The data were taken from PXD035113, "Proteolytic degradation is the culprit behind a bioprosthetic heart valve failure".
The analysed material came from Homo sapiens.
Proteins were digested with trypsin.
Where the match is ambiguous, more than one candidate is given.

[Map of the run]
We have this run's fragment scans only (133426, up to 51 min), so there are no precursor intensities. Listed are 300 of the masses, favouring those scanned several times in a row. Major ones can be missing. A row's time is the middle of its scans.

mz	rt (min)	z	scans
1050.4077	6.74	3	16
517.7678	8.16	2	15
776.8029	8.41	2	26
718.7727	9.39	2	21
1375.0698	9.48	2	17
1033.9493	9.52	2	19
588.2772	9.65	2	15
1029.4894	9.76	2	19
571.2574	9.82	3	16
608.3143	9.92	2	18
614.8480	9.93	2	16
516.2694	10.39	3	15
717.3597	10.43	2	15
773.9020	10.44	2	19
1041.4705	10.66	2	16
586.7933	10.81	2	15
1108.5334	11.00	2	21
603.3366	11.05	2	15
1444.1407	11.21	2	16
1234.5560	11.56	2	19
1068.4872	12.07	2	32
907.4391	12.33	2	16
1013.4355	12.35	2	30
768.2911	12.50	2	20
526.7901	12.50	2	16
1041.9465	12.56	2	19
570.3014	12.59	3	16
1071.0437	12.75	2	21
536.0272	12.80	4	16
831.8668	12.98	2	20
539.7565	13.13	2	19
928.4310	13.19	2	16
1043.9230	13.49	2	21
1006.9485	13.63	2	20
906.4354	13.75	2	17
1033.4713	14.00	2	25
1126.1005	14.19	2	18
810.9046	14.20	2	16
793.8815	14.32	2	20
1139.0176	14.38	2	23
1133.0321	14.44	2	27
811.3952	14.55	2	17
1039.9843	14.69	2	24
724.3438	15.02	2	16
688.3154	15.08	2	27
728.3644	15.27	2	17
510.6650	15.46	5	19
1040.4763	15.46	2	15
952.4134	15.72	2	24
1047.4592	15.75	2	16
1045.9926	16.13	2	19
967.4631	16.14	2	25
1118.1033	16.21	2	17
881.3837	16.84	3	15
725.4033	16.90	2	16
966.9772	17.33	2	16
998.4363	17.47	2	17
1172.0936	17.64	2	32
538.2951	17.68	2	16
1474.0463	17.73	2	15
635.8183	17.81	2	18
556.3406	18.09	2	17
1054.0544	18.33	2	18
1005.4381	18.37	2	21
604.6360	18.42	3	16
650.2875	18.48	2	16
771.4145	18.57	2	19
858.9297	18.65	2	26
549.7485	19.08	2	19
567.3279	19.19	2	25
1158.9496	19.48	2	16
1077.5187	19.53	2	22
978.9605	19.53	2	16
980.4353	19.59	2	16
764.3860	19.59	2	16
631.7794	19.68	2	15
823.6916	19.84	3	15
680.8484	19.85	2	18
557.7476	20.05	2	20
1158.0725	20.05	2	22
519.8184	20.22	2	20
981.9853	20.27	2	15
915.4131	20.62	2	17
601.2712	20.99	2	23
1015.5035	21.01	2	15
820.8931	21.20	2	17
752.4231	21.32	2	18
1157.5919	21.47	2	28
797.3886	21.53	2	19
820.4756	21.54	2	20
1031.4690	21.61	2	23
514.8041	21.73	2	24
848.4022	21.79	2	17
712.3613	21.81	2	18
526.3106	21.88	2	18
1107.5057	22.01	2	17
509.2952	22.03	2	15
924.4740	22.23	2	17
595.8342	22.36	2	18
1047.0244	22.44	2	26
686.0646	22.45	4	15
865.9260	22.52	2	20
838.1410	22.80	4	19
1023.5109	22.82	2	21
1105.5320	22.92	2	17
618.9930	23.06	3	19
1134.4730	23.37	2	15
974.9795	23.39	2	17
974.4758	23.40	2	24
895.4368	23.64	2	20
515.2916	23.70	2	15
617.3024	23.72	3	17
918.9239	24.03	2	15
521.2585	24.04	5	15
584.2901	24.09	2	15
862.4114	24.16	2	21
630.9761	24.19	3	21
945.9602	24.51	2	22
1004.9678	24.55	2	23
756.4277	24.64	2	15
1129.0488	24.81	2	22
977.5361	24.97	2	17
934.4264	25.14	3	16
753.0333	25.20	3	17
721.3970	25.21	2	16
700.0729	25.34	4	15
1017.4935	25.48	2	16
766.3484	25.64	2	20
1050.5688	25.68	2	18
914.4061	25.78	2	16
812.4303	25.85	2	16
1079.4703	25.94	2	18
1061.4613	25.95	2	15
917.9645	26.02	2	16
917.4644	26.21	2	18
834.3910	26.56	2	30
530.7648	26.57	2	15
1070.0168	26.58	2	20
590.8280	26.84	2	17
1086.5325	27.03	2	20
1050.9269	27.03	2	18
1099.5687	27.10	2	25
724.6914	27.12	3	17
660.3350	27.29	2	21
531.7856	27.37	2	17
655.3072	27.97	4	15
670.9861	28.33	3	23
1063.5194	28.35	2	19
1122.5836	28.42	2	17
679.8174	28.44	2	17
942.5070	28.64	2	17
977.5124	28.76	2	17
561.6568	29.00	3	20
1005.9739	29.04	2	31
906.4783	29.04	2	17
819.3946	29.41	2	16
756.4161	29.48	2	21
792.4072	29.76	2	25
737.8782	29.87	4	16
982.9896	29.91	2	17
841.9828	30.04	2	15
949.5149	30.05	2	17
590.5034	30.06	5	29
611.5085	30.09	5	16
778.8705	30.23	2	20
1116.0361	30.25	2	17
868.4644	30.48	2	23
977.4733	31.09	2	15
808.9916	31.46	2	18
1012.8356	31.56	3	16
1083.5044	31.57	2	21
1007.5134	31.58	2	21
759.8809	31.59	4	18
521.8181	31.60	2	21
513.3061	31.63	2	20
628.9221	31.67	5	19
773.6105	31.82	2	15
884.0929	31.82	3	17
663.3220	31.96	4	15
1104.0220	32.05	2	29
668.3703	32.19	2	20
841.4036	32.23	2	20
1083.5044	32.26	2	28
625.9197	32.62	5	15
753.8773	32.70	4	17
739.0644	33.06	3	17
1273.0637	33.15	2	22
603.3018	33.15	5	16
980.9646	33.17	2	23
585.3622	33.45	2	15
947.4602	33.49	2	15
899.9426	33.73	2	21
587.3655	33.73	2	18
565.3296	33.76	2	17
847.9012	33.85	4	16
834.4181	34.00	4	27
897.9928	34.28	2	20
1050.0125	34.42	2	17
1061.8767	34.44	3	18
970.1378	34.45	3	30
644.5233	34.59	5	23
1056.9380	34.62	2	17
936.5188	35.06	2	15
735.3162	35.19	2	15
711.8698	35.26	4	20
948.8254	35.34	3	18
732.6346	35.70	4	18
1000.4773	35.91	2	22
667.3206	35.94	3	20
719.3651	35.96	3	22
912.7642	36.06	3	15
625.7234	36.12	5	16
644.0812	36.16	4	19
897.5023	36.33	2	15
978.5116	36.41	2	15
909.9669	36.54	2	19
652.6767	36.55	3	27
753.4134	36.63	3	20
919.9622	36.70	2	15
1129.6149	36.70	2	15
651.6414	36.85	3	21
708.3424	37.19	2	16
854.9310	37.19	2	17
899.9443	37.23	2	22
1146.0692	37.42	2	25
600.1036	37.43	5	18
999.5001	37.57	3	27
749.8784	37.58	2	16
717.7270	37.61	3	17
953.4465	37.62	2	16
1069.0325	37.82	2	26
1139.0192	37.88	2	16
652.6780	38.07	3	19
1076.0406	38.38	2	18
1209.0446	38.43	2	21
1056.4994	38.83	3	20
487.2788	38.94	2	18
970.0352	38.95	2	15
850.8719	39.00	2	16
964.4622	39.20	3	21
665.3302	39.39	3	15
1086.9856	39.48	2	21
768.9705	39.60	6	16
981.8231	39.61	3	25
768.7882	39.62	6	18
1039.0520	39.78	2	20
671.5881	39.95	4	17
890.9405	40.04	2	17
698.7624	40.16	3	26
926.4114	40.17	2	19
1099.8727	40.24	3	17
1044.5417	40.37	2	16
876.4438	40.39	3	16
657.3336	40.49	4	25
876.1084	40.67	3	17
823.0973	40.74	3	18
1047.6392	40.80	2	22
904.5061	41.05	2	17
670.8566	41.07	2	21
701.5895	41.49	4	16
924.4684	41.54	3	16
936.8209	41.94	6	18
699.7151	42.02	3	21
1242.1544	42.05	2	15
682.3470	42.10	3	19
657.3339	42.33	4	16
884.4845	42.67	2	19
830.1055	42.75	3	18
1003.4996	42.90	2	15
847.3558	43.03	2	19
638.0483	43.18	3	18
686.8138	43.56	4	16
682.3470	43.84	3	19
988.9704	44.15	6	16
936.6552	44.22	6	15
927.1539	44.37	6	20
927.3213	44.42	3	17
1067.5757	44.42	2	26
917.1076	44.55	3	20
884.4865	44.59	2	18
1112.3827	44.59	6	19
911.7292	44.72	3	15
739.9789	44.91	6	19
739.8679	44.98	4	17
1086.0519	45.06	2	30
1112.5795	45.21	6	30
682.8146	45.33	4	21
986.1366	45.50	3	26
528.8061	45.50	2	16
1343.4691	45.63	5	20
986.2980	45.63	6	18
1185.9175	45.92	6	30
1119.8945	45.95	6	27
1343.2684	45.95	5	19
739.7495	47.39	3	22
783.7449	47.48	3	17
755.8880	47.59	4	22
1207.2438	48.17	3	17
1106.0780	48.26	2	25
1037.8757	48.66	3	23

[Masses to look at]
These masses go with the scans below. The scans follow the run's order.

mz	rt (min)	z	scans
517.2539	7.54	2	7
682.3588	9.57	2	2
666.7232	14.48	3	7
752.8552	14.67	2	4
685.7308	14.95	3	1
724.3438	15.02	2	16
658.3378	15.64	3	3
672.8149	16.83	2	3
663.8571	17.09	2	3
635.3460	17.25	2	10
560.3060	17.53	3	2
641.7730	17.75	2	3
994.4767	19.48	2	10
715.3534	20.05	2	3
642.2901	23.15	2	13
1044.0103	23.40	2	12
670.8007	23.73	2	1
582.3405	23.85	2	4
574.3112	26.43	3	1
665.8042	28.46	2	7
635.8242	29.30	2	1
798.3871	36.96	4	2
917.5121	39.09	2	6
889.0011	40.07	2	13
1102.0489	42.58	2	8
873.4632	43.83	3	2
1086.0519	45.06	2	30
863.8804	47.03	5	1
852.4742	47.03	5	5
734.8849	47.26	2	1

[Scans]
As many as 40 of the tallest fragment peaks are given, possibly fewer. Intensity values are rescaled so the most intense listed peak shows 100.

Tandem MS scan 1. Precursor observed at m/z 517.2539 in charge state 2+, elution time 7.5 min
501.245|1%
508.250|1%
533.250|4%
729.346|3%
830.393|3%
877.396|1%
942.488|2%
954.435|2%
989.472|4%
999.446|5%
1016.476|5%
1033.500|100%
ID: WTGRPTC(cam)R (confidence 60%)
Peak annotations:
501.245|1% ?
508.250|1% prec-H2O++
533.250|4% y4
729.346|3% y6-NH3
830.393|3% y7-NH3
877.396|1% ?
942.488|2% ?
954.435|2% ?
989.472|4% ?
999.446|5% ?
1016.476|5% ?
1033.500|100% prec

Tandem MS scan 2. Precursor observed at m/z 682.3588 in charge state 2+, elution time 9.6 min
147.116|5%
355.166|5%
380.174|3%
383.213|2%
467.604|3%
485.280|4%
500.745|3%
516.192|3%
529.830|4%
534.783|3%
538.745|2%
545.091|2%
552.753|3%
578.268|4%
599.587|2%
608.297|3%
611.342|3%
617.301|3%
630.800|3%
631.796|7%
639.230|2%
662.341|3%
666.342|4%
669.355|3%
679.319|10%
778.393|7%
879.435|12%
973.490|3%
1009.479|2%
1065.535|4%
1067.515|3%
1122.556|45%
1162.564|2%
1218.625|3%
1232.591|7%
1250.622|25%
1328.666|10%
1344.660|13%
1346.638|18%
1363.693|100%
ID: LQGSVTVTC(cam)RN(deam)K (confidence 70%) / LQGSVTVTC(cam)R(cit)NK (confidence 15%)
Too few site-determining ions to place the modification firmly.
Peak annotations for the first candidate:
147.116|5% ?
355.166|5% ?
380.174|3% ?
383.213|2% ?
467.604|3% ?
485.280|4% b5
500.745|3% ?
516.192|3% ?
529.830|4% ?
534.783|3% ?
538.745|2% ?
545.091|2% ?
552.753|3% ?
578.268|4% y4
599.587|2% ?
608.297|3% ?
611.342|3% ?
617.301|3% y11-NH3++
630.800|3% ?
631.796|7% ?
639.230|2% ?
662.341|3% ?
666.342|4% ?
669.355|3% ?
679.319|10% y5
778.393|7% y6
879.435|12% y7
973.490|3% ?
1009.479|2% ?
1065.535|4% y9
1067.515|3% ?
1122.556|45% y10
1162.564|2% ?
1218.625|3% ?
1232.591|7% y11-H2O
1250.622|25% y11
1328.666|10% ?
1344.660|13% ?
1346.638|18% ?
1363.693|100% prec

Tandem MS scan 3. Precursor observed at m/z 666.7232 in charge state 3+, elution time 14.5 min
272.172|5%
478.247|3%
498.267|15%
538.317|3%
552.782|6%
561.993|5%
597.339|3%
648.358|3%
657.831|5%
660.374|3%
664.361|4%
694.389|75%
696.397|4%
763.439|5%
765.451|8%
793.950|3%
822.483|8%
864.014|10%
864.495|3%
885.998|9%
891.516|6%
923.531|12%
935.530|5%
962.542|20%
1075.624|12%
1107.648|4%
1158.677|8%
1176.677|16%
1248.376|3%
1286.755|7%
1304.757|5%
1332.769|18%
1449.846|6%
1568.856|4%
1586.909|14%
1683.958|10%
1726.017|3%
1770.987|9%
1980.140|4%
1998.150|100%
ID: KVSPHSGVVALTKPVPEPR (confidence 99%)
Peak annotations:
272.172|5% y2
478.247|3% ?
498.267|15% y4
538.317|3% b11++
552.782|6% ?
561.993|5% y16+++
597.339|3% y5
648.358|3% ?
657.831|5% ?
660.374|3% ?
664.361|4% ?
694.389|75% y6
696.397|4% ?
763.439|5% ?
765.451|8% ?
793.950|3% y15++
822.483|8% y7
864.014|10% ?
864.495|3% ?
885.998|9% y17++
891.516|6% ?
923.531|12% y8
935.530|5% y18++
962.542|20% b10
1075.624|12% b11
1107.648|4% y10
1158.677|8% ?
1176.677|16% b12
1248.376|3% ?
1286.755|7% b13-H2O
1304.757|5% b13
1332.769|18% ?
1449.846|6% y14
1568.856|4% ?
1586.909|14% y15
1683.958|10% y16
1726.017|3% ?
1770.987|9% y17
1980.140|4% ?
1998.150|100% prec

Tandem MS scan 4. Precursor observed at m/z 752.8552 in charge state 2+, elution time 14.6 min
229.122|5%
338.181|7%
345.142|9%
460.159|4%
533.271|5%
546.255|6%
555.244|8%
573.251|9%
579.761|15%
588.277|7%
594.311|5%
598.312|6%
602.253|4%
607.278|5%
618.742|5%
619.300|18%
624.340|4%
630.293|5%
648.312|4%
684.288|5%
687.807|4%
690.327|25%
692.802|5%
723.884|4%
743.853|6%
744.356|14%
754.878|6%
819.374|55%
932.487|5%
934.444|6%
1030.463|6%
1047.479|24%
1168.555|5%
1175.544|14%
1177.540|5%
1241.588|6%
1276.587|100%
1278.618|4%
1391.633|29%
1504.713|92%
ID: IDTQDIEASH(cam)YR (confidence 75%)
Peak annotations:
229.122|5% b2
338.181|7% y2
345.142|9% internal DTQ
460.159|4% ?
533.271|5% ?
546.255|6% ?
555.244|8% b5-H2O
573.251|9% b5
579.761|15% y9-NH3++
588.277|7% y9++
594.311|5% ?
598.312|6% ?
602.253|4% ?
607.278|5% ?
618.742|5% ?
619.300|18% y4
624.340|4% ?
630.293|5% y10-NH3++
648.312|4% ?
684.288|5% ?
687.807|4% y11-NH3++
690.327|25% y5
692.802|5% ?
723.884|4% ?
743.853|6% prec-H2O++
744.356|14% prec-NH3++
754.878|6% ?
819.374|55% y6
932.487|5% ?
934.444|6% ?
1030.463|6% y8-NH3
1047.479|24% y8
1168.555|5% ?
1175.544|14% y9
1177.540|5% ?
1241.588|6% ?
1276.587|100% y10
1278.618|4% ?
1391.633|29% y11
1504.713|92% ?

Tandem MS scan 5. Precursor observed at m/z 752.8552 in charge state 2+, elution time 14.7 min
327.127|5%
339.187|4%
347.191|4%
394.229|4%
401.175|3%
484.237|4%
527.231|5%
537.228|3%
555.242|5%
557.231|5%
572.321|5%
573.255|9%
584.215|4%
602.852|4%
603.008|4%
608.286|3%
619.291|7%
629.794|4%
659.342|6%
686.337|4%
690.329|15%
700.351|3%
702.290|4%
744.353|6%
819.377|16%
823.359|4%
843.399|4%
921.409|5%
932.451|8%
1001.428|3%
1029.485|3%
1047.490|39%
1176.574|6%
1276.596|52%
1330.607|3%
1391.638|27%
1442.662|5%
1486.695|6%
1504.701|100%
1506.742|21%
ID: IDTQDIEASH(cam)YR (confidence 70%)
Peak annotations:
327.127|5% ?
339.187|4% ?
347.191|4% ?
394.229|4% ?
401.175|3% ?
484.237|4% ?
527.231|5% ?
537.228|3% ?
555.242|5% b5-H2O
557.231|5% ?
572.321|5% ?
573.255|9% b5
584.215|4% ?
602.852|4% ?
603.008|4% ?
608.286|3% ?
619.291|7% y4
629.794|4% y10-H2O++
659.342|6% ?
686.337|4% b6
690.329|15% y5
700.351|3% ?
702.290|4% ?
744.353|6% prec-NH3++
819.377|16% y6
823.359|4% ?
843.399|4% ?
921.409|5% ?
932.451|8% y7
1001.428|3% ?
1029.485|3% y8-H2O
1047.490|39% y8
1176.574|6% ?
1276.596|52% y10
1330.607|3% b11
1391.638|27% y11
1442.662|5% ?
1486.695|6% ?
1504.701|100% prec
1506.742|21% ?

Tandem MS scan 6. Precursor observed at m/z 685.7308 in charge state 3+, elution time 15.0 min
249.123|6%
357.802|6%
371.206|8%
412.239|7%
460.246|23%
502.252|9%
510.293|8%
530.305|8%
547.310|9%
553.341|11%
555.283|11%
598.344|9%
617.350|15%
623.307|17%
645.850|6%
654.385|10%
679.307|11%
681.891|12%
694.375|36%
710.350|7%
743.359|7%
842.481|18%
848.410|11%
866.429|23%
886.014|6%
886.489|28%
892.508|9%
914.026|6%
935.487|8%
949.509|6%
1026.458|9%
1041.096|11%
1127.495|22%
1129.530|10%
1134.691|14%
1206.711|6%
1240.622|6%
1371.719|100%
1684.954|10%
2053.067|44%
ID: K(cam)VSPHSGVVALTKPVPEPR (confidence 25%)
Peak annotations:
249.123|6% ?
357.802|6% ?
371.206|8% ?
412.239|7% ?
460.246|23% ?
502.252|9% ?
510.293|8% b10++
530.305|8% ?
547.310|9% ?
553.341|11% ?
555.283|11% ?
598.344|9% ?
617.350|15% b12++
623.307|17% ?
645.850|6% ?
654.385|10% ?
679.307|11% ?
681.891|12% ?
694.375|36% y6
710.350|7% ?
743.359|7% ?
842.481|18% y16++
848.410|11% ?
866.429|23% ?
886.014|6% y17++
886.489|28% ?
892.508|9% b17++
914.026|6% ?
935.487|8% ?
949.509|6% ?
1026.458|9% ?
1041.096|11% ?
1127.495|22% ?
1129.530|10% ?
1134.691|14% ?
1206.711|6% y11
1240.622|6% ?
1371.719|100% ?
1684.954|10% ?
2053.067|44% ?

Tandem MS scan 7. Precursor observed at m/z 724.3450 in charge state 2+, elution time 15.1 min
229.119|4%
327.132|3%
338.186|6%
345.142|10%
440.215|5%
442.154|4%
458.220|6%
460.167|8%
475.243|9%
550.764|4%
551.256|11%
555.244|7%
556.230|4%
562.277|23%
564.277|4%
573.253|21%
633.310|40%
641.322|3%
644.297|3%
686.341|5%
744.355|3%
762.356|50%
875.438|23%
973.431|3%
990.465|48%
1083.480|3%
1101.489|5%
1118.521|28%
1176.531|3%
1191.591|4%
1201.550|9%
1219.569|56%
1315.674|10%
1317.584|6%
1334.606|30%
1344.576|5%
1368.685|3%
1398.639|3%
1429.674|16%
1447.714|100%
ID: IDTQDIEASHYR (confidence 99%)
Peak annotations:
229.119|4% b2
327.132|3% internal DTQ-H2O
338.186|6% y2
345.142|10% internal DTQ
440.215|5% b4-H2O
442.154|4% ?
458.220|6% b4
460.167|8% internal DTQD
475.243|9% y3
550.764|4% y9-H2O++
551.256|11% y9-NH3++
555.244|7% b5-H2O
556.230|4% b5-NH3
562.277|23% y4
564.277|4% ?
573.253|21% b5
633.310|40% y5
641.322|3% ?
644.297|3% ?
686.341|5% b6
744.355|3% y6-H2O
762.356|50% y6
875.438|23% y7
973.431|3% b9
990.465|48% y8
1083.480|3% ?
1101.489|5% y9-NH3
1118.521|28% y9
1176.531|3% ?
1191.591|4% ?
1201.550|9% y10-H2O
1219.569|56% y10
1315.674|10% ?
1317.584|6% y11-NH3
1334.606|30% y11
1344.576|5% ?
1368.685|3% ?
1398.639|3% ?
1429.674|16% ?
1447.714|100% ?

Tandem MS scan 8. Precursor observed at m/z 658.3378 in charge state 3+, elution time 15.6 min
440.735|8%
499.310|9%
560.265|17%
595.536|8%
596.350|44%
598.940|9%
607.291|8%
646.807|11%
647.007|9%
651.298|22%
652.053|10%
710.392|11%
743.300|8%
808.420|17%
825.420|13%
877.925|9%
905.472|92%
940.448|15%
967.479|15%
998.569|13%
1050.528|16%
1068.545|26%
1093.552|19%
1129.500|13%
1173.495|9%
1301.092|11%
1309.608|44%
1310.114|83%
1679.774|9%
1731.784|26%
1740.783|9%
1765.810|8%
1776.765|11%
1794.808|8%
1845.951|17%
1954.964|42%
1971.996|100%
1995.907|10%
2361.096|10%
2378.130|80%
ID: KLSLEGDHSTPPSAYGSVK (confidence 90%)
Peak annotations:
440.735|8% b8++
499.310|9% ?
560.265|17% ?
595.536|8% ?
596.350|44% ?
598.940|9% ?
607.291|8% y12-NH3++
646.807|11% ?
647.007|9% ?
651.298|22% ?
652.053|10% ?
710.392|11% ?
743.300|8% ?
808.420|17% y8
825.420|13% ?
877.925|9% ?
905.472|92% y9
940.448|15% ?
967.479|15% b9
998.569|13% ?
1050.528|16% b10-H2O
1068.545|26% b10
1093.552|19% y11
1129.500|13% ?
1173.495|9% ?
1301.092|11% ?
1309.608|44% ?
1310.114|83% ?
1679.774|9% ?
1731.784|26% y17
1740.783|9% ?
1765.810|8% ?
1776.765|11% ?
1794.808|8% ?
1845.951|17% ?
1954.964|42% ?
1971.996|100% ?
1995.907|10% ?
2361.096|10% ?
2378.130|80% ?

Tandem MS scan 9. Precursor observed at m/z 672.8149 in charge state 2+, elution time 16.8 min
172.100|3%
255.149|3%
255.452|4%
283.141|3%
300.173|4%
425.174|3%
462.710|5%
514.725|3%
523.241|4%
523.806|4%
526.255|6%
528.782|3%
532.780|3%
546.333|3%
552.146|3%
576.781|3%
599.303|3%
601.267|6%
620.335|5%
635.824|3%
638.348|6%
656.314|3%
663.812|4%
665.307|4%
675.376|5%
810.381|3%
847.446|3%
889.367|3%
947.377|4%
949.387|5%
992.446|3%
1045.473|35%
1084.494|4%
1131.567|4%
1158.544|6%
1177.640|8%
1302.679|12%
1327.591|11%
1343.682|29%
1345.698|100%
ID: WLVGEMH(cam)C(cam)QK (confidence 15%) / WLVGEM(cam)HC(cam)QK (confidence 10%) / WLVGE(cam)MHC(cam)QK (confidence 5%)
Too few site-determining ions to place the modification firmly.
Peak annotations for the first candidate:
172.100|3% ?
255.149|3% ?
255.452|4% ?
283.141|3% ?
300.173|4% b2
425.174|3% ?
462.710|5% ?
514.725|3% y8-NH3++
523.241|4% y8++
523.806|4% ?
526.255|6% ?
528.782|3% ?
532.780|3% ?
546.333|3% ?
552.146|3% ?
576.781|3% ?
599.303|3% ?
601.267|6% ?
620.335|5% ?
635.824|3% ?
638.348|6% ?
656.314|3% ?
663.812|4% prec-H2O++
665.307|4% ?
675.376|5% ?
810.381|3% ?
847.446|3% ?
889.367|3% y6
947.377|4% ?
949.387|5% ?
992.446|3% ?
1045.473|35% y8
1084.494|4% ?
1131.567|4% ?
1158.544|6% y9
1177.640|8% ?
1302.679|12% ?
1327.591|11% ?
1343.682|29% ?
1345.698|100% ?

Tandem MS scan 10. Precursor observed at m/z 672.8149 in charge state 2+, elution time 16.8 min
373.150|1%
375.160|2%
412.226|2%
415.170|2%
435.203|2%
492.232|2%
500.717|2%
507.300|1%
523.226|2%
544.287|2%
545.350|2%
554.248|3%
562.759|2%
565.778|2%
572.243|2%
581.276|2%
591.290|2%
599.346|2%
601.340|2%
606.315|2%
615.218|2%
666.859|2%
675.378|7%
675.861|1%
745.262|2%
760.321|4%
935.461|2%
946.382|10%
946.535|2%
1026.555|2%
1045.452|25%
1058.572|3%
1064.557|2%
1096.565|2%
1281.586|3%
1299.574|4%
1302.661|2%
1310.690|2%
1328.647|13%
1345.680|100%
ID: WLVGEM(cam)HC(cam)QK (confidence 25%) / WLVGEMH(cam)C(cam)QK (confidence 10%)
Too few site-determining ions to place the modification firmly.
Peak annotations for the first candidate:
373.150|1% ?
375.160|2% ?
412.226|2% ?
415.170|2% ?
435.203|2% y3
492.232|2% ?
500.717|2% ?
507.300|1% ?
523.226|2% y8++
544.287|2% ?
545.350|2% ?
554.248|3% y4-H2O
562.759|2% ?
565.778|2% ?
572.243|2% ?
581.276|2% ?
591.290|2% ?
599.346|2% ?
601.340|2% ?
606.315|2% ?
615.218|2% ?
666.859|2% ?
675.378|7% ?
675.861|1% ?
745.262|2% ?
760.321|4% y5
935.461|2% ?
946.382|10% y7
946.535|2% ?
1026.555|2% ?
1045.452|25% y8
1058.572|3% ?
1064.557|2% ?
1096.565|2% ?
1281.586|3% ?
1299.574|4% ?
1302.661|2% ?
1310.690|2% ?
1328.647|13% ?
1345.680|100% ?

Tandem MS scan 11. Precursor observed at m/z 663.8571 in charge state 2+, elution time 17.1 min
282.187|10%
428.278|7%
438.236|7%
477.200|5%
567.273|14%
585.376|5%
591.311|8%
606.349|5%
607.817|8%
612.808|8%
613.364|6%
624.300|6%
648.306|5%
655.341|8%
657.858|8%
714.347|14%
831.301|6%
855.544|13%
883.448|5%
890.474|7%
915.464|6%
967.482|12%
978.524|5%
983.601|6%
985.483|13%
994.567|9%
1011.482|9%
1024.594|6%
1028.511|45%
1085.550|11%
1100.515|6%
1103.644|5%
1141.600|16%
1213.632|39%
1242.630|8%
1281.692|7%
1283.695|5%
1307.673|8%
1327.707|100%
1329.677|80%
ID: LK(cam)NSLFEYQK (confidence 75%) / (cam)-LKNSLFEYQK (confidence 15%)
Too few site-determining ions to place the modification firmly.
Peak annotations for the first candidate:
282.187|10% ?
428.278|7% ?
438.236|7% y3
477.200|5% ?
567.273|14% y4
585.376|5% a5
591.311|8% ?
606.349|5% ?
607.817|8% ?
612.808|8% ?
613.364|6% b5
624.300|6% ?
648.306|5% ?
655.341|8% prec-NH3++
657.858|8% ?
714.347|14% y5
831.301|6% ?
855.544|13% ?
883.448|5% ?
890.474|7% ?
915.464|6% ?
967.482|12% ?
978.524|5% ?
983.601|6% ?
985.483|13% ?
994.567|9% ?
1011.482|9% y8-NH3
1024.594|6% ?
1028.511|45% y8
1085.550|11% ?
1100.515|6% ?
1103.644|5% ?
1141.600|16% ?
1213.632|39% y9
1242.630|8% ?
1281.692|7% ?
1283.695|5% ?
1307.673|8% ?
1327.707|100% ?
1329.677|80% ?

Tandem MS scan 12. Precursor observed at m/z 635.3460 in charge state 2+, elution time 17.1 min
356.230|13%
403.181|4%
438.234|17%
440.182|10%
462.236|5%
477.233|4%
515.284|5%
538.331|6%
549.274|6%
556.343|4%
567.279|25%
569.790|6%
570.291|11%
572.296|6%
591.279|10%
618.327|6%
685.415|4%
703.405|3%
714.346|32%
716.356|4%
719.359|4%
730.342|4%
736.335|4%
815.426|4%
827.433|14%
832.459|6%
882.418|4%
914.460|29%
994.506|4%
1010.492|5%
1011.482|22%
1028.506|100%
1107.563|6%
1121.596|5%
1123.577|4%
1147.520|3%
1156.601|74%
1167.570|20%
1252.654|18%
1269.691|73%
ID: LKNSLFEYQK (confidence 99%)
Peak annotations:
356.230|13% b3
403.181|4% ?
438.234|17% y3
440.182|10% internal FEY
462.236|5% internal NSLF
477.233|4% internal SLFE
515.284|5% ?
538.331|6% b5-H2O
549.274|6% y4-H2O
556.343|4% b5
567.279|25% y4
569.790|6% y9-H2O++
570.291|11% y9-NH3++
572.296|6% ?
591.279|10% ?
618.327|6% ?
685.415|4% ?
703.405|3% b6
714.346|32% y5
716.356|4% ?
719.359|4% ?
730.342|4% ?
736.335|4% ?
815.426|4% b7-NH3
827.433|14% y6
832.459|6% b7
882.418|4% ?
914.460|29% y7
994.506|4% ?
1010.492|5% y8-H2O
1011.482|22% y8-NH3
1028.506|100% y8
1107.563|6% ?
1121.596|5% ?
1123.577|4% b9
1147.520|3% ?
1156.601|74% y9
1167.570|20% ?
1252.654|18% ?
1269.691|73% prec

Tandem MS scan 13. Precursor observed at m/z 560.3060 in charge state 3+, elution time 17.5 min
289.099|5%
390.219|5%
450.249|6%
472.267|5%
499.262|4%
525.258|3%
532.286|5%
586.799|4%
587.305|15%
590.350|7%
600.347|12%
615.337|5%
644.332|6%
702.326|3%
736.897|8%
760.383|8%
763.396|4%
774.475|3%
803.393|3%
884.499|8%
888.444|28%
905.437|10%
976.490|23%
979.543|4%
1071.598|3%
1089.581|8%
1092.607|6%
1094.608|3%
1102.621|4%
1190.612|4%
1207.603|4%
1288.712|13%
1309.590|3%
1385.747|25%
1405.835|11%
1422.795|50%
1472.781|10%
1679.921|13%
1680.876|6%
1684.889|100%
ID: HIAQHGFNAITQTIK (confidence 99%)
Peak annotations:
289.099|5% ?
390.219|5% ?
450.249|6% b4
472.267|5% ?
499.262|4% ?
525.258|3% ?
532.286|5% ?
586.799|4% b11-H2O++
587.305|15% b5
590.350|7% y5
600.347|12% ?
615.337|5% y11++
644.332|6% b6
702.326|3% ?
736.897|8% ?
760.383|8% ?
763.396|4% ?
774.475|3% y7
803.393|3% ?
884.499|8% ?
888.444|28% ?
905.437|10% b8
976.490|23% b9
979.543|4% ?
1071.598|3% ?
1089.581|8% ?
1092.607|6% y10
1094.608|3% ?
1102.621|4% ?
1190.612|4% b11
1207.603|4% ?
1288.712|13% ?
1309.590|3% ?
1385.747|25% ?
1405.835|11% ?
1422.795|50% ?
1472.781|10% ?
1679.921|13% ?
1680.876|6% ?
1684.889|100% ?

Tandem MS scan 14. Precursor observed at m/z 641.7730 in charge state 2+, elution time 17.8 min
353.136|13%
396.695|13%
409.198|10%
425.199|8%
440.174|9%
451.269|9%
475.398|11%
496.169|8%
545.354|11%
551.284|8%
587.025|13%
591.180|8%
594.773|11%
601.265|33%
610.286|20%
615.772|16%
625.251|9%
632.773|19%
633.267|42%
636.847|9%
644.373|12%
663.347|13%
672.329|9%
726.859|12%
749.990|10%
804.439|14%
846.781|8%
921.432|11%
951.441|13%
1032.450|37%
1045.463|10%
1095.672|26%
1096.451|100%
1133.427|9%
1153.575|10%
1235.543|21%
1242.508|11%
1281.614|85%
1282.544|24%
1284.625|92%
ID: not identified

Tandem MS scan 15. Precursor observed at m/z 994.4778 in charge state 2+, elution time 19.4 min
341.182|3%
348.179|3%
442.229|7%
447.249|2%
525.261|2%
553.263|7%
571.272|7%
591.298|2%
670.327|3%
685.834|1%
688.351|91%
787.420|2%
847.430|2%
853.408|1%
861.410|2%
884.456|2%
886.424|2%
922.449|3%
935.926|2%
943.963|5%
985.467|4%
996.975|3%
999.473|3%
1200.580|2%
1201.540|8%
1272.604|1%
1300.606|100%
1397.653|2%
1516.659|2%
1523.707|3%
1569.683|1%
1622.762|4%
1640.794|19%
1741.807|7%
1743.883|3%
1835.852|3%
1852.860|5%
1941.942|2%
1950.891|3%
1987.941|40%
ID: VTTVASHTSDSDVPSGVTEV (confidence 99%)
Peak annotations:
341.182|3% internal VPSG
348.179|3% y3
442.229|7% internal PSGVT
447.249|2% y4
525.261|2% ?
553.263|7% ?
571.272|7% internal PSGVTE
591.298|2% y6
670.327|3% ?
685.834|1% ?
688.351|91% y7
787.420|2% y8
847.430|2% ?
853.408|1% ?
861.410|2% ?
884.456|2% b9
886.424|2% ?
922.449|3% ?
935.926|2% b19++
943.963|5% ?
985.467|4% prec-H2O++
996.975|3% ?
999.473|3% b10
1200.580|2% ?
1201.540|8% b12
1272.604|1% a13
1300.606|100% b13
1397.653|2% b14
1516.659|2% y15
1523.707|3% b16-H2O
1569.683|1% y16-H2O
1622.762|4% b17-H2O
1640.794|19% b17
1741.807|7% b18
1743.883|3% ?
1835.852|3% ?
1852.860|5% b19-H2O
1941.942|2% ?
1950.891|3% ?
1987.941|40% prec

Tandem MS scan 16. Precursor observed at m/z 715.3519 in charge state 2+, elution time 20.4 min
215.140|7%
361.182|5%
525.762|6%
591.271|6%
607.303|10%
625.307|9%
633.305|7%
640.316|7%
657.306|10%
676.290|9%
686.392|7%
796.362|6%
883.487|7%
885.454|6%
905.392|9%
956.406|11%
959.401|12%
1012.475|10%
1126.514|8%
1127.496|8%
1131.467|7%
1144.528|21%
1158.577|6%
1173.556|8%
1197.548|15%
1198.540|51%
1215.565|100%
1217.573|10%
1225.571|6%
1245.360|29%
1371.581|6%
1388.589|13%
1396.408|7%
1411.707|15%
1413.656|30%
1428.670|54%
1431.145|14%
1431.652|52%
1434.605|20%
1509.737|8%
ID: QKPDGVFQEDAPV (confidence 85%)
Peak annotations:
215.140|7% y2
361.182|5% ?
525.762|6% ?
591.271|6% ?
607.303|10% ?
625.307|9% ?
633.305|7% ?
640.316|7% ?
657.306|10% ?
676.290|9% ?
686.392|7% ?
796.362|6% ?
883.487|7% ?
885.454|6% ?
905.392|9% ?
956.406|11% ?
959.401|12% ?
1012.475|10% b9-NH3
1126.514|8% b10-H2O
1127.496|8% b10-NH3
1131.467|7% ?
1144.528|21% b10
1158.577|6% ?
1173.556|8% y11
1197.548|15% b11-H2O
1198.540|51% b11-NH3
1215.565|100% b11
1217.573|10% ?
1225.571|6% ?
1245.360|29% ?
1371.581|6% ?
1388.589|13% ?
1396.408|7% ?
1411.707|15% ?
1413.656|30% ?
1428.670|54% ?
1431.145|14% ?
1431.652|52% ?
1434.605|20% ?
1509.737|8% ?

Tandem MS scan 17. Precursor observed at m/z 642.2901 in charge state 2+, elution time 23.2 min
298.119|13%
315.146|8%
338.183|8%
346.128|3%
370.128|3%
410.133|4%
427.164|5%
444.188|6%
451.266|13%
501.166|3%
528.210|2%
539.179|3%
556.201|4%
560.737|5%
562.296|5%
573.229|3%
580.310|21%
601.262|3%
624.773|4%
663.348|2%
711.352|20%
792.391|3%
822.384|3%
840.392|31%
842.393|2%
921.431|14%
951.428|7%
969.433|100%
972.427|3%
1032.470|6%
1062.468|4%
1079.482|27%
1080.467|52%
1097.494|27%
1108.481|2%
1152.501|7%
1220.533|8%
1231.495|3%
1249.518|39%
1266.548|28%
ID: WQEEMELYR (confidence 99%)
Peak annotations:
298.119|13% b2-NH3
315.146|8% b2
338.183|8% y2
346.128|3% ?
370.128|3% ?
410.133|4% ?
427.164|5% b3-NH3
444.188|6% b3
451.266|13% y3
501.166|3% ?
528.210|2% ?
539.179|3% ?
556.201|4% b4-NH3
560.737|5% ?
562.296|5% y4-H2O
573.229|3% b4
580.310|21% y4
601.262|3% ?
624.773|4% ?
663.348|2% ?
711.352|20% y5
792.391|3% ?
822.384|3% y6-H2O
840.392|31% y6
842.393|2% ?
921.431|14% ?
951.428|7% y7-H2O
969.433|100% y7
972.427|3% ?
1032.470|6% ?
1062.468|4% ?
1079.482|27% y8-H2O
1080.467|52% y8-NH3
1097.494|27% y8
1108.481|2% ?
1152.501|7% ?
1220.533|8% ?
1231.495|3% ?
1249.518|39% ?
1266.548|28% ?

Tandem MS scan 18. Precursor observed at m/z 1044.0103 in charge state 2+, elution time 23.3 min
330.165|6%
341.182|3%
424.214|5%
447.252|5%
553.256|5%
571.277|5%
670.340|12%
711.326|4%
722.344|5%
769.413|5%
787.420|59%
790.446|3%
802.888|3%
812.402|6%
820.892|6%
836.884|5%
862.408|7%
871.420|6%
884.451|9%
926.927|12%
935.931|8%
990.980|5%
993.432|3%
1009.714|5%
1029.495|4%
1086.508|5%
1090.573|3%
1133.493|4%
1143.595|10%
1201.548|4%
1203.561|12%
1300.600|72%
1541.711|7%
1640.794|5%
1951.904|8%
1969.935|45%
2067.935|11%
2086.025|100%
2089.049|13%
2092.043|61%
Against scan 15, this peptide measures about 99.06 Da heavier. The peaks in common include scan 15's b9, b12, b13, b17 and b19++. Moved by the same mass: scan 15's y3 to 447.252 (y4 here), y7 to 787.420 (y8 here).
ID: VTTVASHTSDSDVPSGVTEVV (confidence 90%)
Peak annotations:
330.165|6% internal VTE
341.182|3% internal VPSG
424.214|5% ?
447.252|5% y4
553.256|5% ?
571.277|5% internal PSGVTE
670.340|12% ?
711.326|4% ?
722.344|5% ?
769.413|5% y8-H2O
787.420|59% y8
790.446|3% ?
802.888|3% ?
812.402|6% ?
820.892|6% b17++
836.884|5% ?
862.408|7% b18-H2O++
871.420|6% b18++
884.451|9% b9
926.927|12% b19-H2O++
935.931|8% b19++
990.980|5% ?
993.432|3% ?
1009.714|5% ?
1029.495|4% ?
1086.508|5% b11
1090.573|3% ?
1133.493|4% ?
1143.595|10% ?
1201.548|4% b12
1203.561|12% y12
1300.600|72% b13
1541.711|7% b16
1640.794|5% b17
1951.904|8% b20-H2O
1969.935|45% b20
2067.935|11% ?
2086.025|100% ?
2089.049|13% ?
2092.043|61% ?

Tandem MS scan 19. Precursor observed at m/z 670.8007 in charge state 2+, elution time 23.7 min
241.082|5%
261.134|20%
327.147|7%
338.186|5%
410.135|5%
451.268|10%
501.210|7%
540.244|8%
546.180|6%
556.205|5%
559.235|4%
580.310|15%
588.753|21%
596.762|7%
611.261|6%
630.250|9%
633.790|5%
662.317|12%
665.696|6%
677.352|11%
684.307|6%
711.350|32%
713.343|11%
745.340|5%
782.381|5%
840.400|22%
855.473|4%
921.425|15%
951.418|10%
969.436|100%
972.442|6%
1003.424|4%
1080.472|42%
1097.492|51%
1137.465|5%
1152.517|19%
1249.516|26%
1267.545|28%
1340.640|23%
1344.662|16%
Against scan 17, the neutral mass is about 57.02 Da heavier. Shared peaks include that scan's y2, y3, y4, y5, y6, y7 and y8. Shifted by that mass: scan 17's b3 to 501.210, b4 to 630.250.
ID: (cam)-WQEEMELYR (confidence 90%)
Peak annotations:
241.082|5% ?
261.134|20% ?
327.147|7% ?
338.186|5% y2
410.135|5% ?
451.268|10% y3
501.210|7% b3
540.244|8% y8-H2O++
546.180|6% ?
556.205|5% ?
559.235|4% ?
580.310|15% y4
588.753|21% ?
596.762|7% ?
611.261|6% ?
630.250|9% b4
633.790|5% ?
662.317|12% ?
665.696|6% ?
677.352|11% ?
684.307|6% ?
711.350|32% y5
713.343|11% ?
745.340|5% ?
782.381|5% ?
840.400|22% y6
855.473|4% ?
921.425|15% ?
951.418|10% y7-H2O
969.436|100% y7
972.442|6% ?
1003.424|4% b7
1080.472|42% y8-NH3
1097.492|51% y8
1137.465|5% ?
1152.517|19% ?
1249.516|26% ?
1267.545|28% ?
1340.640|23% ?
1344.662|16% ?

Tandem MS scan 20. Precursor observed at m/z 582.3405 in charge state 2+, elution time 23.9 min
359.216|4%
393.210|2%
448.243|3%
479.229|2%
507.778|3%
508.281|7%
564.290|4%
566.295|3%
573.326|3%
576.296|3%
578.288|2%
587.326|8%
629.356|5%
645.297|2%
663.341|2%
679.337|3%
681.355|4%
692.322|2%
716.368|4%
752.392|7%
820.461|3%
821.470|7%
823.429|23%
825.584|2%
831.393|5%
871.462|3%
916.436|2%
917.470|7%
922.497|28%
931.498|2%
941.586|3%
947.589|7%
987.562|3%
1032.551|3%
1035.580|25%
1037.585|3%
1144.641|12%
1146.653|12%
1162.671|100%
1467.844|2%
ID: KLVYEKDLR (confidence 45%)
Peak annotations:
359.216|4% ?
393.210|2% ?
448.243|3% ?
479.229|2% ?
507.778|3% ?
508.281|7% ?
564.290|4% ?
566.295|3% ?
573.326|3% ?
576.296|3% ?
578.288|2% ?
587.326|8% ?
629.356|5% ?
645.297|2% ?
663.341|2% ?
679.337|3% ?
681.355|4% ?
692.322|2% ?
716.368|4% ?
752.392|7% ?
820.461|3% ?
821.470|7% ?
823.429|23% y6
825.584|2% ?
831.393|5% ?
871.462|3% ?
916.436|2% ?
917.470|7% ?
922.497|28% y7
931.498|2% ?
941.586|3% ?
947.589|7% ?
987.562|3% ?
1032.551|3% ?
1035.580|25% y8
1037.585|3% ?
1144.641|12% ?
1146.653|12% ?
1162.671|100% ?
1467.844|2% ?

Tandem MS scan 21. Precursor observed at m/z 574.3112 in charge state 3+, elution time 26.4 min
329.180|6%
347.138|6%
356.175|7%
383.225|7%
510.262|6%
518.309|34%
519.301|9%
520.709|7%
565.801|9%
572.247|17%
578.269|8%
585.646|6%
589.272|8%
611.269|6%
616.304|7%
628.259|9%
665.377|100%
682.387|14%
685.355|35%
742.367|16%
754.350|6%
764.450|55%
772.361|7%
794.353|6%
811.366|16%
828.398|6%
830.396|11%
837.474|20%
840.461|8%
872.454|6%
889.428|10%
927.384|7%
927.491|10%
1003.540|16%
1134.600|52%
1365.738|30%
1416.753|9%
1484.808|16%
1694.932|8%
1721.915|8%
ID: FAHTDLSGKVFVFPR (confidence 90%)
Peak annotations:
329.180|6% ?
347.138|6% ?
356.175|7% b3
383.225|7% ?
510.262|6% ?
518.309|34% y4
519.301|9% ?
520.709|7% ?
565.801|9% ?
572.247|17% b5
578.269|8% ?
585.646|6% ?
589.272|8% ?
611.269|6% ?
616.304|7% ?
628.259|9% ?
665.377|100% y5
682.387|14% ?
685.355|35% ?
742.367|16% ?
754.350|6% b7-H2O
764.450|55% y6
772.361|7% b7
794.353|6% ?
811.366|16% b8-H2O
828.398|6% ?
830.396|11% ?
837.474|20% ?
840.461|8% ?
872.454|6% ?
889.428|10% ?
927.384|7% ?
927.491|10% ?
1003.540|16% ?
1134.600|52% ?
1365.738|30% y12
1416.753|9% ?
1484.808|16% y13-H2O
1694.932|8% ?
1721.915|8% ?

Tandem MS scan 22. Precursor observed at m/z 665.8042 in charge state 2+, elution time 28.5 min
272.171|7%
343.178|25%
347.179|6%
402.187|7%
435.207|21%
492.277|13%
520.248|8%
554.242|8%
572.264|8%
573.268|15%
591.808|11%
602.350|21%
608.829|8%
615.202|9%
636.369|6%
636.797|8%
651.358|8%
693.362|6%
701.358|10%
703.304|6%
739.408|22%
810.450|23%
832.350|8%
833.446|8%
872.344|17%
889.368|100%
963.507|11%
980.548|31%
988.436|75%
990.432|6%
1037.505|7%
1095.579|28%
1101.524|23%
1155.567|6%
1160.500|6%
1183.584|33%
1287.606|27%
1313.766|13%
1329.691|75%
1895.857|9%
ID: (carb)-WLVGEMHC(cam)QK (confidence 85%)
Peak annotations:
272.171|7% ?
343.178|25% b2
347.179|6% ?
402.187|7% ?
435.207|21% y3
492.277|13% ?
520.248|8% ?
554.242|8% ?
572.264|8% y4
573.268|15% ?
591.808|11% ?
602.350|21% ?
608.829|8% ?
615.202|9% ?
636.369|6% ?
636.797|8% ?
651.358|8% ?
693.362|6% ?
701.358|10% ?
703.304|6% y5
739.408|22% ?
810.450|23% ?
832.350|8% y6
833.446|8% ?
872.344|17% y7-NH3
889.368|100% y7
963.507|11% ?
980.548|31% ?
988.436|75% y8
990.432|6% ?
1037.505|7% ?
1095.579|28% ?
1101.524|23% y9
1155.567|6% ?
1160.500|6% ?
1183.584|33% ?
1287.606|27% ?
1313.766|13% ?
1329.691|75% ?
1895.857|9% ?

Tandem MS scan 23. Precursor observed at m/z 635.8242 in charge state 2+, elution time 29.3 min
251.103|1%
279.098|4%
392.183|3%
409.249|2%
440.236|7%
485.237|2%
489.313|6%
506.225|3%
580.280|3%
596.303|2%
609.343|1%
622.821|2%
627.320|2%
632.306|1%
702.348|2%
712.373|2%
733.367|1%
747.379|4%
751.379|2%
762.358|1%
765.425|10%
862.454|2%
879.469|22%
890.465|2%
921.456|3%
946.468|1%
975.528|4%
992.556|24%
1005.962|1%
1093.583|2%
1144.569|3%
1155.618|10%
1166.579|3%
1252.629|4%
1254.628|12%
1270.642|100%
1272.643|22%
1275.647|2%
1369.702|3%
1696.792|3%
ID: DYINEFSVRK (confidence 99%)
Peak annotations:
251.103|1% a2
279.098|4% b2
392.183|3% b3
409.249|2% ?
440.236|7% y7++
485.237|2% ?
489.313|6% y4
506.225|3% b4
580.280|3% ?
596.303|2% ?
609.343|1% ?
622.821|2% ?
627.320|2% ?
632.306|1% ?
702.348|2% ?
712.373|2% ?
733.367|1% ?
747.379|4% ?
751.379|2% ?
762.358|1% ?
765.425|10% y6
862.454|2% ?
879.469|22% y7
890.465|2% ?
921.456|3% ?
946.468|1% ?
975.528|4% y8-NH3
992.556|24% y8
1005.962|1% ?
1093.583|2% ?
1144.569|3% ?
1155.618|10% y9
1166.579|3% ?
1252.629|4% ?
1254.628|12% ?
1270.642|100% prec
1272.643|22% ?
1275.647|2% ?
1369.702|3% ?
1696.792|3% ?

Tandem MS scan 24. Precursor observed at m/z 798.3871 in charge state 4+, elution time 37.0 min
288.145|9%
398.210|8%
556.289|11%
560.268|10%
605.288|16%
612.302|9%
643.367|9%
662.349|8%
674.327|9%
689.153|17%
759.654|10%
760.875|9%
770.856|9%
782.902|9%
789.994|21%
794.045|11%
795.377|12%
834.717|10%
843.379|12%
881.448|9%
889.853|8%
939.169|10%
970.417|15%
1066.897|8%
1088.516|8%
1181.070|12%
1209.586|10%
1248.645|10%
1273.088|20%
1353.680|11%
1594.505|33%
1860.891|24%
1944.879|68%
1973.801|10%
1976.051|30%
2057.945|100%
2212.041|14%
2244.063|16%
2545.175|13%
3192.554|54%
ID: LTGFNIWDSVLSNEEIRETGGAESC(cam)HIR (confidence 60%)
Peak annotations:
288.145|9% ?
398.210|8% ?
556.289|11% ?
560.268|10% ?
605.288|16% ?
612.302|9% ?
643.367|9% ?
662.349|8% ?
674.327|9% ?
689.153|17% ?
759.654|10% ?
760.875|9% ?
770.856|9% ?
782.902|9% ?
789.994|21% ?
794.045|11% ?
795.377|12% ?
834.717|10% ?
843.379|12% ?
881.448|9% ?
889.853|8% ?
939.169|10% ?
970.417|15% ?
1066.897|8% ?
1088.516|8% ?
1181.070|12% ?
1209.586|10% ?
1248.645|10% ?
1273.088|20% y22++
1353.680|11% ?
1594.505|33% ?
1860.891|24% ?
1944.879|68% y17
1973.801|10% ?
1976.051|30% ?
2057.945|100% y18
2212.041|14% ?
2244.063|16% y20
2545.175|13% y22
3192.554|54% ?

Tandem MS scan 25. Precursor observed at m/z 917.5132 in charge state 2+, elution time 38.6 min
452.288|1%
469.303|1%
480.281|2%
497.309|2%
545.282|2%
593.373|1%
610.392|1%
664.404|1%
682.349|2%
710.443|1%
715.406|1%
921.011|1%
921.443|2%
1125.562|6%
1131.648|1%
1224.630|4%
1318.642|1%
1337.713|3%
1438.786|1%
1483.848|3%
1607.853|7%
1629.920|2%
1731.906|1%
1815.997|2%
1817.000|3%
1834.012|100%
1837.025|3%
ID: LLGNVLVC(cam)VLAHH(cam)FGK (confidence 35%)
Peak annotations:
452.288|1% ?
469.303|1% ?
480.281|2% b5-NH3
497.309|2% b5
545.282|2% y4
593.373|1% b6-NH3
610.392|1% b6
664.404|1% ?
682.349|2% y5
710.443|1% ?
715.406|1% ?
921.011|1% ?
921.443|2% ?
1125.562|6% y9
1131.648|1% ?
1224.630|4% y10
1318.642|1% ?
1337.713|3% y11
1438.786|1% ?
1483.848|3% ?
1607.853|7% y14
1629.920|2% ?
1731.906|1% ?
1815.997|2% ?
1817.000|3% ?
1834.012|100% prec
1837.025|3% ?

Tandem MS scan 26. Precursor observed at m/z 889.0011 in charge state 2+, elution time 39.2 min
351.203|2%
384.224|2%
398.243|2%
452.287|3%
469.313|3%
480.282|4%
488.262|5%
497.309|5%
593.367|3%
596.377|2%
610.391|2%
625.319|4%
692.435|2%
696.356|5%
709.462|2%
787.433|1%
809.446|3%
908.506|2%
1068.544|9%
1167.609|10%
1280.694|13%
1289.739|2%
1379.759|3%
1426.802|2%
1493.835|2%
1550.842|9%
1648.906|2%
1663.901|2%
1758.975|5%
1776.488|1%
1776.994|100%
ID: LLGNVLVC(cam)VLAHHFGK (confidence 99%)
Peak annotations:
351.203|2% y3
384.224|2% internal LGNV
398.243|2% b4
452.287|3% ?
469.313|3% a5
480.282|4% b5-NH3
488.262|5% y4
497.309|5% b5
593.367|3% b6-NH3
596.377|2% ?
610.391|2% b6
625.319|4% y5
692.435|2% b7-NH3
696.356|5% y6
709.462|2% b7
787.433|1% b14++
809.446|3% y7
908.506|2% y8
1068.544|9% y9
1167.609|10% y10
1280.694|13% y11
1289.739|2% b12
1379.759|3% y12
1426.802|2% b13
1493.835|2% ?
1550.842|9% y14
1648.906|2% ?
1663.901|2% y15
1758.975|5% ?
1776.488|1% ?
1776.994|100% prec

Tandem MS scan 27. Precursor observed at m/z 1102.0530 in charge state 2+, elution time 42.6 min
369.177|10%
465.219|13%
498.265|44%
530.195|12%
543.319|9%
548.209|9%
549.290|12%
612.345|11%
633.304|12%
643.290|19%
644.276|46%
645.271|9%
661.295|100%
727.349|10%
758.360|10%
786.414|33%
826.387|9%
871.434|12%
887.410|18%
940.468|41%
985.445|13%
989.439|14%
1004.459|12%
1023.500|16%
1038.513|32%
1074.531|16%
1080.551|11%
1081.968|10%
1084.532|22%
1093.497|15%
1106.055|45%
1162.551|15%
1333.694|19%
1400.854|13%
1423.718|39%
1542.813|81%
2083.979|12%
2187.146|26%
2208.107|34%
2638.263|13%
ID: SAGW(diox)NIPIGLLYC(cam)DLPEPR (confidence 35%)
Peak annotations:
369.177|10% ?
465.219|13% ?
498.265|44% y4
530.195|12% b5-H2O
543.319|9% ?
548.209|9% b5
549.290|12% ?
612.345|11% ?
633.304|12% a6
643.290|19% b6-H2O
644.276|46% b6-NH3
645.271|9% ?
661.295|100% b6
727.349|10% ?
758.360|10% b7
786.414|33% ?
826.387|9% ?
871.434|12% b8
887.410|18% ?
940.468|41% ?
985.445|13% ?
989.439|14% ?
1004.459|12% ?
1023.500|16% ?
1038.513|32% ?
1074.531|16% ?
1080.551|11% ?
1081.968|10% ?
1084.532|22% ?
1093.497|15% ?
1106.055|45% ?
1162.551|15% y9
1333.694|19% ?
1400.854|13% ?
1423.718|39% ?
1542.813|81% y13
2083.979|12% ?
2187.146|26% ?
2208.107|34% ?
2638.263|13% ?

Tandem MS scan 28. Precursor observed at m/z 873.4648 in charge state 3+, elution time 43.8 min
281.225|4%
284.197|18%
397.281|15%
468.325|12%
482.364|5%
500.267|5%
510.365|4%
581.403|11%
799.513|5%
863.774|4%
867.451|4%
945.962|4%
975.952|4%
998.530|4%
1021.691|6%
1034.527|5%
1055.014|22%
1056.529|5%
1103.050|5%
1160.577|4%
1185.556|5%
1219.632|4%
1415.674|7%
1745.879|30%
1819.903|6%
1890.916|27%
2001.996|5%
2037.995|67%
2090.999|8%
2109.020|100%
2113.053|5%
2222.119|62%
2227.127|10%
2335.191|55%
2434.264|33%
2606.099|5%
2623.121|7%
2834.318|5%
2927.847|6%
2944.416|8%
ID: (cam)-LIILEHYSQASEWAAKYIRNR (confidence 40%)
Peak annotations:
281.225|4% ?
284.197|18% b2
397.281|15% b3
468.325|12% ?
482.364|5% ?
500.267|5% ?
510.365|4% b4
581.403|11% ?
799.513|5% ?
863.774|4% ?
867.451|4% ?
945.962|4% ?
975.952|4% ?
998.530|4% ?
1021.691|6% ?
1034.527|5% ?
1055.014|22% y17++
1056.529|5% ?
1103.050|5% y18-NH3++
1160.577|4% ?
1185.556|5% ?
1219.632|4% ?
1415.674|7% ?
1745.879|30% ?
1819.903|6% ?
1890.916|27% ?
2001.996|5% ?
2037.995|67% ?
2090.999|8% y17-H2O
2109.020|100% y17
2113.053|5% ?
2222.119|62% y18
2227.127|10% ?
2335.191|55% y19
2434.264|33% ?
2606.099|5% ?
2623.121|7% ?
2834.318|5% ?
2927.847|6% ?
2944.416|8% ?

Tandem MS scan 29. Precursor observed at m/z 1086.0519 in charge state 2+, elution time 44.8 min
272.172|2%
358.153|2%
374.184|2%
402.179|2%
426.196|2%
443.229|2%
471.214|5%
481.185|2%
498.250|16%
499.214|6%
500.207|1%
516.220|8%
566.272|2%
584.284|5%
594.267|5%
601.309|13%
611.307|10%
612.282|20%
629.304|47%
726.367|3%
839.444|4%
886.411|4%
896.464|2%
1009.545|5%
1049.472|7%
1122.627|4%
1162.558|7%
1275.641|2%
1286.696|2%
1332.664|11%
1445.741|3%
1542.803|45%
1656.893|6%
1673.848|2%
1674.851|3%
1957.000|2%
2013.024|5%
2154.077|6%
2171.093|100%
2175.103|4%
ID: SAGWNIPIGLLYC(cam)DLPEPR (confidence 99%)
Peak annotations:
272.172|2% y2
358.153|2% internal GWN
374.184|2% a4
402.179|2% b4
426.196|2% ?
443.229|2% ?
471.214|5% ?
481.185|2% ?
498.250|16% ?
499.214|6% ?
500.207|1% ?
516.220|8% b5
566.272|2% ?
584.284|5% ?
594.267|5% ?
601.309|13% a6
611.307|10% ?
612.282|20% b6-NH3
629.304|47% b6
726.367|3% b7
839.444|4% b8
886.411|4% y7
896.464|2% b9
1009.545|5% b10
1049.472|7% y8
1122.627|4% b11
1162.558|7% y9
1275.641|2% y10
1286.696|2% ?
1332.664|11% y11
1445.741|3% b13
1542.803|45% y13
1656.893|6% ?
1673.848|2% b15
1674.851|3% b15 isotope
1957.000|2% ?
2013.024|5% y17
2154.077|6% ?
2171.093|100% prec
2175.103|4% ?

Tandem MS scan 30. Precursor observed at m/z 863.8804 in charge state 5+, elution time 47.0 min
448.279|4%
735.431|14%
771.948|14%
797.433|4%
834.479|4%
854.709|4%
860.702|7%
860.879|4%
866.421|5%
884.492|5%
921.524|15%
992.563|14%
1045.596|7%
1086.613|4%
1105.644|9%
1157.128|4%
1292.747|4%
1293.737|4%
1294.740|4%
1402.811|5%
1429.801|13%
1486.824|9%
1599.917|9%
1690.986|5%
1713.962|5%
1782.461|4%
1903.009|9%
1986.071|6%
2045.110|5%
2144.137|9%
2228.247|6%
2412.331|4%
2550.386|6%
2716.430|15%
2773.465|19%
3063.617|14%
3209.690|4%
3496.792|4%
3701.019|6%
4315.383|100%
ID: no reliable match

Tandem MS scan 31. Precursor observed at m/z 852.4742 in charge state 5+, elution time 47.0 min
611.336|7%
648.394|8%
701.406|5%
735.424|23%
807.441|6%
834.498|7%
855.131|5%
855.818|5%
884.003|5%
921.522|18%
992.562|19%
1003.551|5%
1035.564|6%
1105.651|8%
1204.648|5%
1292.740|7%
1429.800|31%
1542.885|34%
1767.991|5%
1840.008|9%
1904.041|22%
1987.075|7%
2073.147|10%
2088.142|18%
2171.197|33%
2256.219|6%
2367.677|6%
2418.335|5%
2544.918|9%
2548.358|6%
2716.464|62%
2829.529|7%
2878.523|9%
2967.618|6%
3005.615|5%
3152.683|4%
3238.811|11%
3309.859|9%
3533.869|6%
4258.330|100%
ID: LLSHC(cam)LLVTLAAHLPAEFTPAVHASLDKFLASVSTVLTSK (confidence 99%)
Peak annotations:
611.336|7% ?
648.394|8% y6
701.406|5% ?
735.424|23% y7
807.441|6% ?
834.498|7% y8
855.131|5% b24+++
855.818|5% ?
884.003|5% y17++
921.522|18% y9
992.562|19% y10
1003.551|5% ?
1035.564|6% b19-H2O++
1105.651|8% y11
1204.648|5% ?
1292.740|7% b12
1429.800|31% b13
1542.885|34% b14
1767.991|5% y34++
1840.008|9% b17
1904.041|22% y18
1987.075|7% b18
2073.147|10% y39++
2088.142|18% b19
2171.197|33% y21
2256.219|6% b21
2367.677|6% ?
2418.335|5% ?
2544.918|9% ?
2548.358|6% y24
2716.464|62% y26
2829.529|7% y27
2878.523|9% b27
2967.618|6% ?
3005.615|5% ?
3152.683|4% ?
3238.811|11% ?
3309.859|9% ?
3533.869|6% ?
4258.330|100% prec

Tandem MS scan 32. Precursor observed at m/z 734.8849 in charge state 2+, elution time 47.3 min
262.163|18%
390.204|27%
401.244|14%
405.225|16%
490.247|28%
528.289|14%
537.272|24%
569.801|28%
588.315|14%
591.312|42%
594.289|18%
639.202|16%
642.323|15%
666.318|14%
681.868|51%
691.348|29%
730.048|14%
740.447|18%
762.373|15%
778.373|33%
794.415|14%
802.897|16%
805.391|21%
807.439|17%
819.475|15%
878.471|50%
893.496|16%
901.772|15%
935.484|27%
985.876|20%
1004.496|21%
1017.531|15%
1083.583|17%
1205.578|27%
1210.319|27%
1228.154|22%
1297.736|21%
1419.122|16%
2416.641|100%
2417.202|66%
ID: IFELFEVGFLSPA (confidence 50%)
Peak annotations:
262.163|18% ?
390.204|27% b3
401.244|14% ?
405.225|16% ?
490.247|28% ?
528.289|14% ?
537.272|24% ?
569.801|28% ?
588.315|14% ?
591.312|42% y6
594.289|18% ?
639.202|16% ?
642.323|15% ?
666.318|14% ?
681.868|51% ?
691.348|29% ?
730.048|14% ?
740.447|18% ?
762.373|15% ?
778.373|33% ?
794.415|14% ?
802.897|16% ?
805.391|21% ?
807.439|17% ?
819.475|15% ?
878.471|50% b7
893.496|16% ?
901.772|15% ?
935.484|27% b8
985.876|20% ?
1004.496|21% ?
1017.531|15% ?
1083.583|17% ?
1205.578|27% ?
1210.319|27% ?
1228.154|22% ?
1297.736|21% ?
1419.122|16% ?
2416.641|100% ?
2417.202|66% ?

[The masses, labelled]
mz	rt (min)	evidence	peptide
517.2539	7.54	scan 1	WTGRPTC(cam)R (uncertain)
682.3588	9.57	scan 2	LQGSVTVTC(cam)RN(deam)K (site uncertain)
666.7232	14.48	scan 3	KVSPHSGVVALTKPVPEPR
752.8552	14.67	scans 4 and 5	IDTQDIEASH(cam)YR (uncertain)
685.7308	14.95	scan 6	K(cam)VSPHSGVVALTKPVPEPR (only a guess)
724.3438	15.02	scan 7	IDTQDIEASHYR
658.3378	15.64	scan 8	KLSLEGDHSTPPSAYGSVK
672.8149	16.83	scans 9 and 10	WLVGEM(cam)HC(cam)QK (only a guess)
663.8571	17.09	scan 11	LK(cam)NSLFEYQK (site uncertain)
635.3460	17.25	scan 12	LKNSLFEYQK
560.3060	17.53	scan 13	HIAQHGFNAITQTIK
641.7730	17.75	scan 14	unknown
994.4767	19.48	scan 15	VTTVASHTSDSDVPSGVTEV
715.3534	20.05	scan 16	QKPDGVFQEDAPV
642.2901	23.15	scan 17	WQEEMELYR
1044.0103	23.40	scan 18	VTTVASHTSDSDVPSGVTEVV
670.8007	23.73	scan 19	(cam)-WQEEMELYR
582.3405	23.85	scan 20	KLVYEKDLR (only a guess)
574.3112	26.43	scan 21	FAHTDLSGKVFVFPR
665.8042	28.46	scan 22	(carb)-WLVGEMHC(cam)QK
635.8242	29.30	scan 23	DYINEFSVRK
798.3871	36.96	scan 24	LTGFNIWDSVLSNEEIRETGGAESC(cam)HIR (uncertain)
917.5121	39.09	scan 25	LLGNVLVC(cam)VLAHH(cam)FGK (only a guess)
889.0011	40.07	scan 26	LLGNVLVC(cam)VLAHHFGK
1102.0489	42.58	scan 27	SAGW(diox)NIPIGLLYC(cam)DLPEPR (only a guess)
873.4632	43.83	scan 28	(cam)-LIILEHYSQASEWAAKYIRNR (only a guess)
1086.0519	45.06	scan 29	SAGWNIPIGLLYC(cam)DLPEPR
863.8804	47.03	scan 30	unknown
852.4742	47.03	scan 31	LLSHC(cam)LLVTLAAHLPAEFTPAVHASLDKFLASVSTVLTSK
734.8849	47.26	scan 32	IFELFEVGFLSPA (only a guess)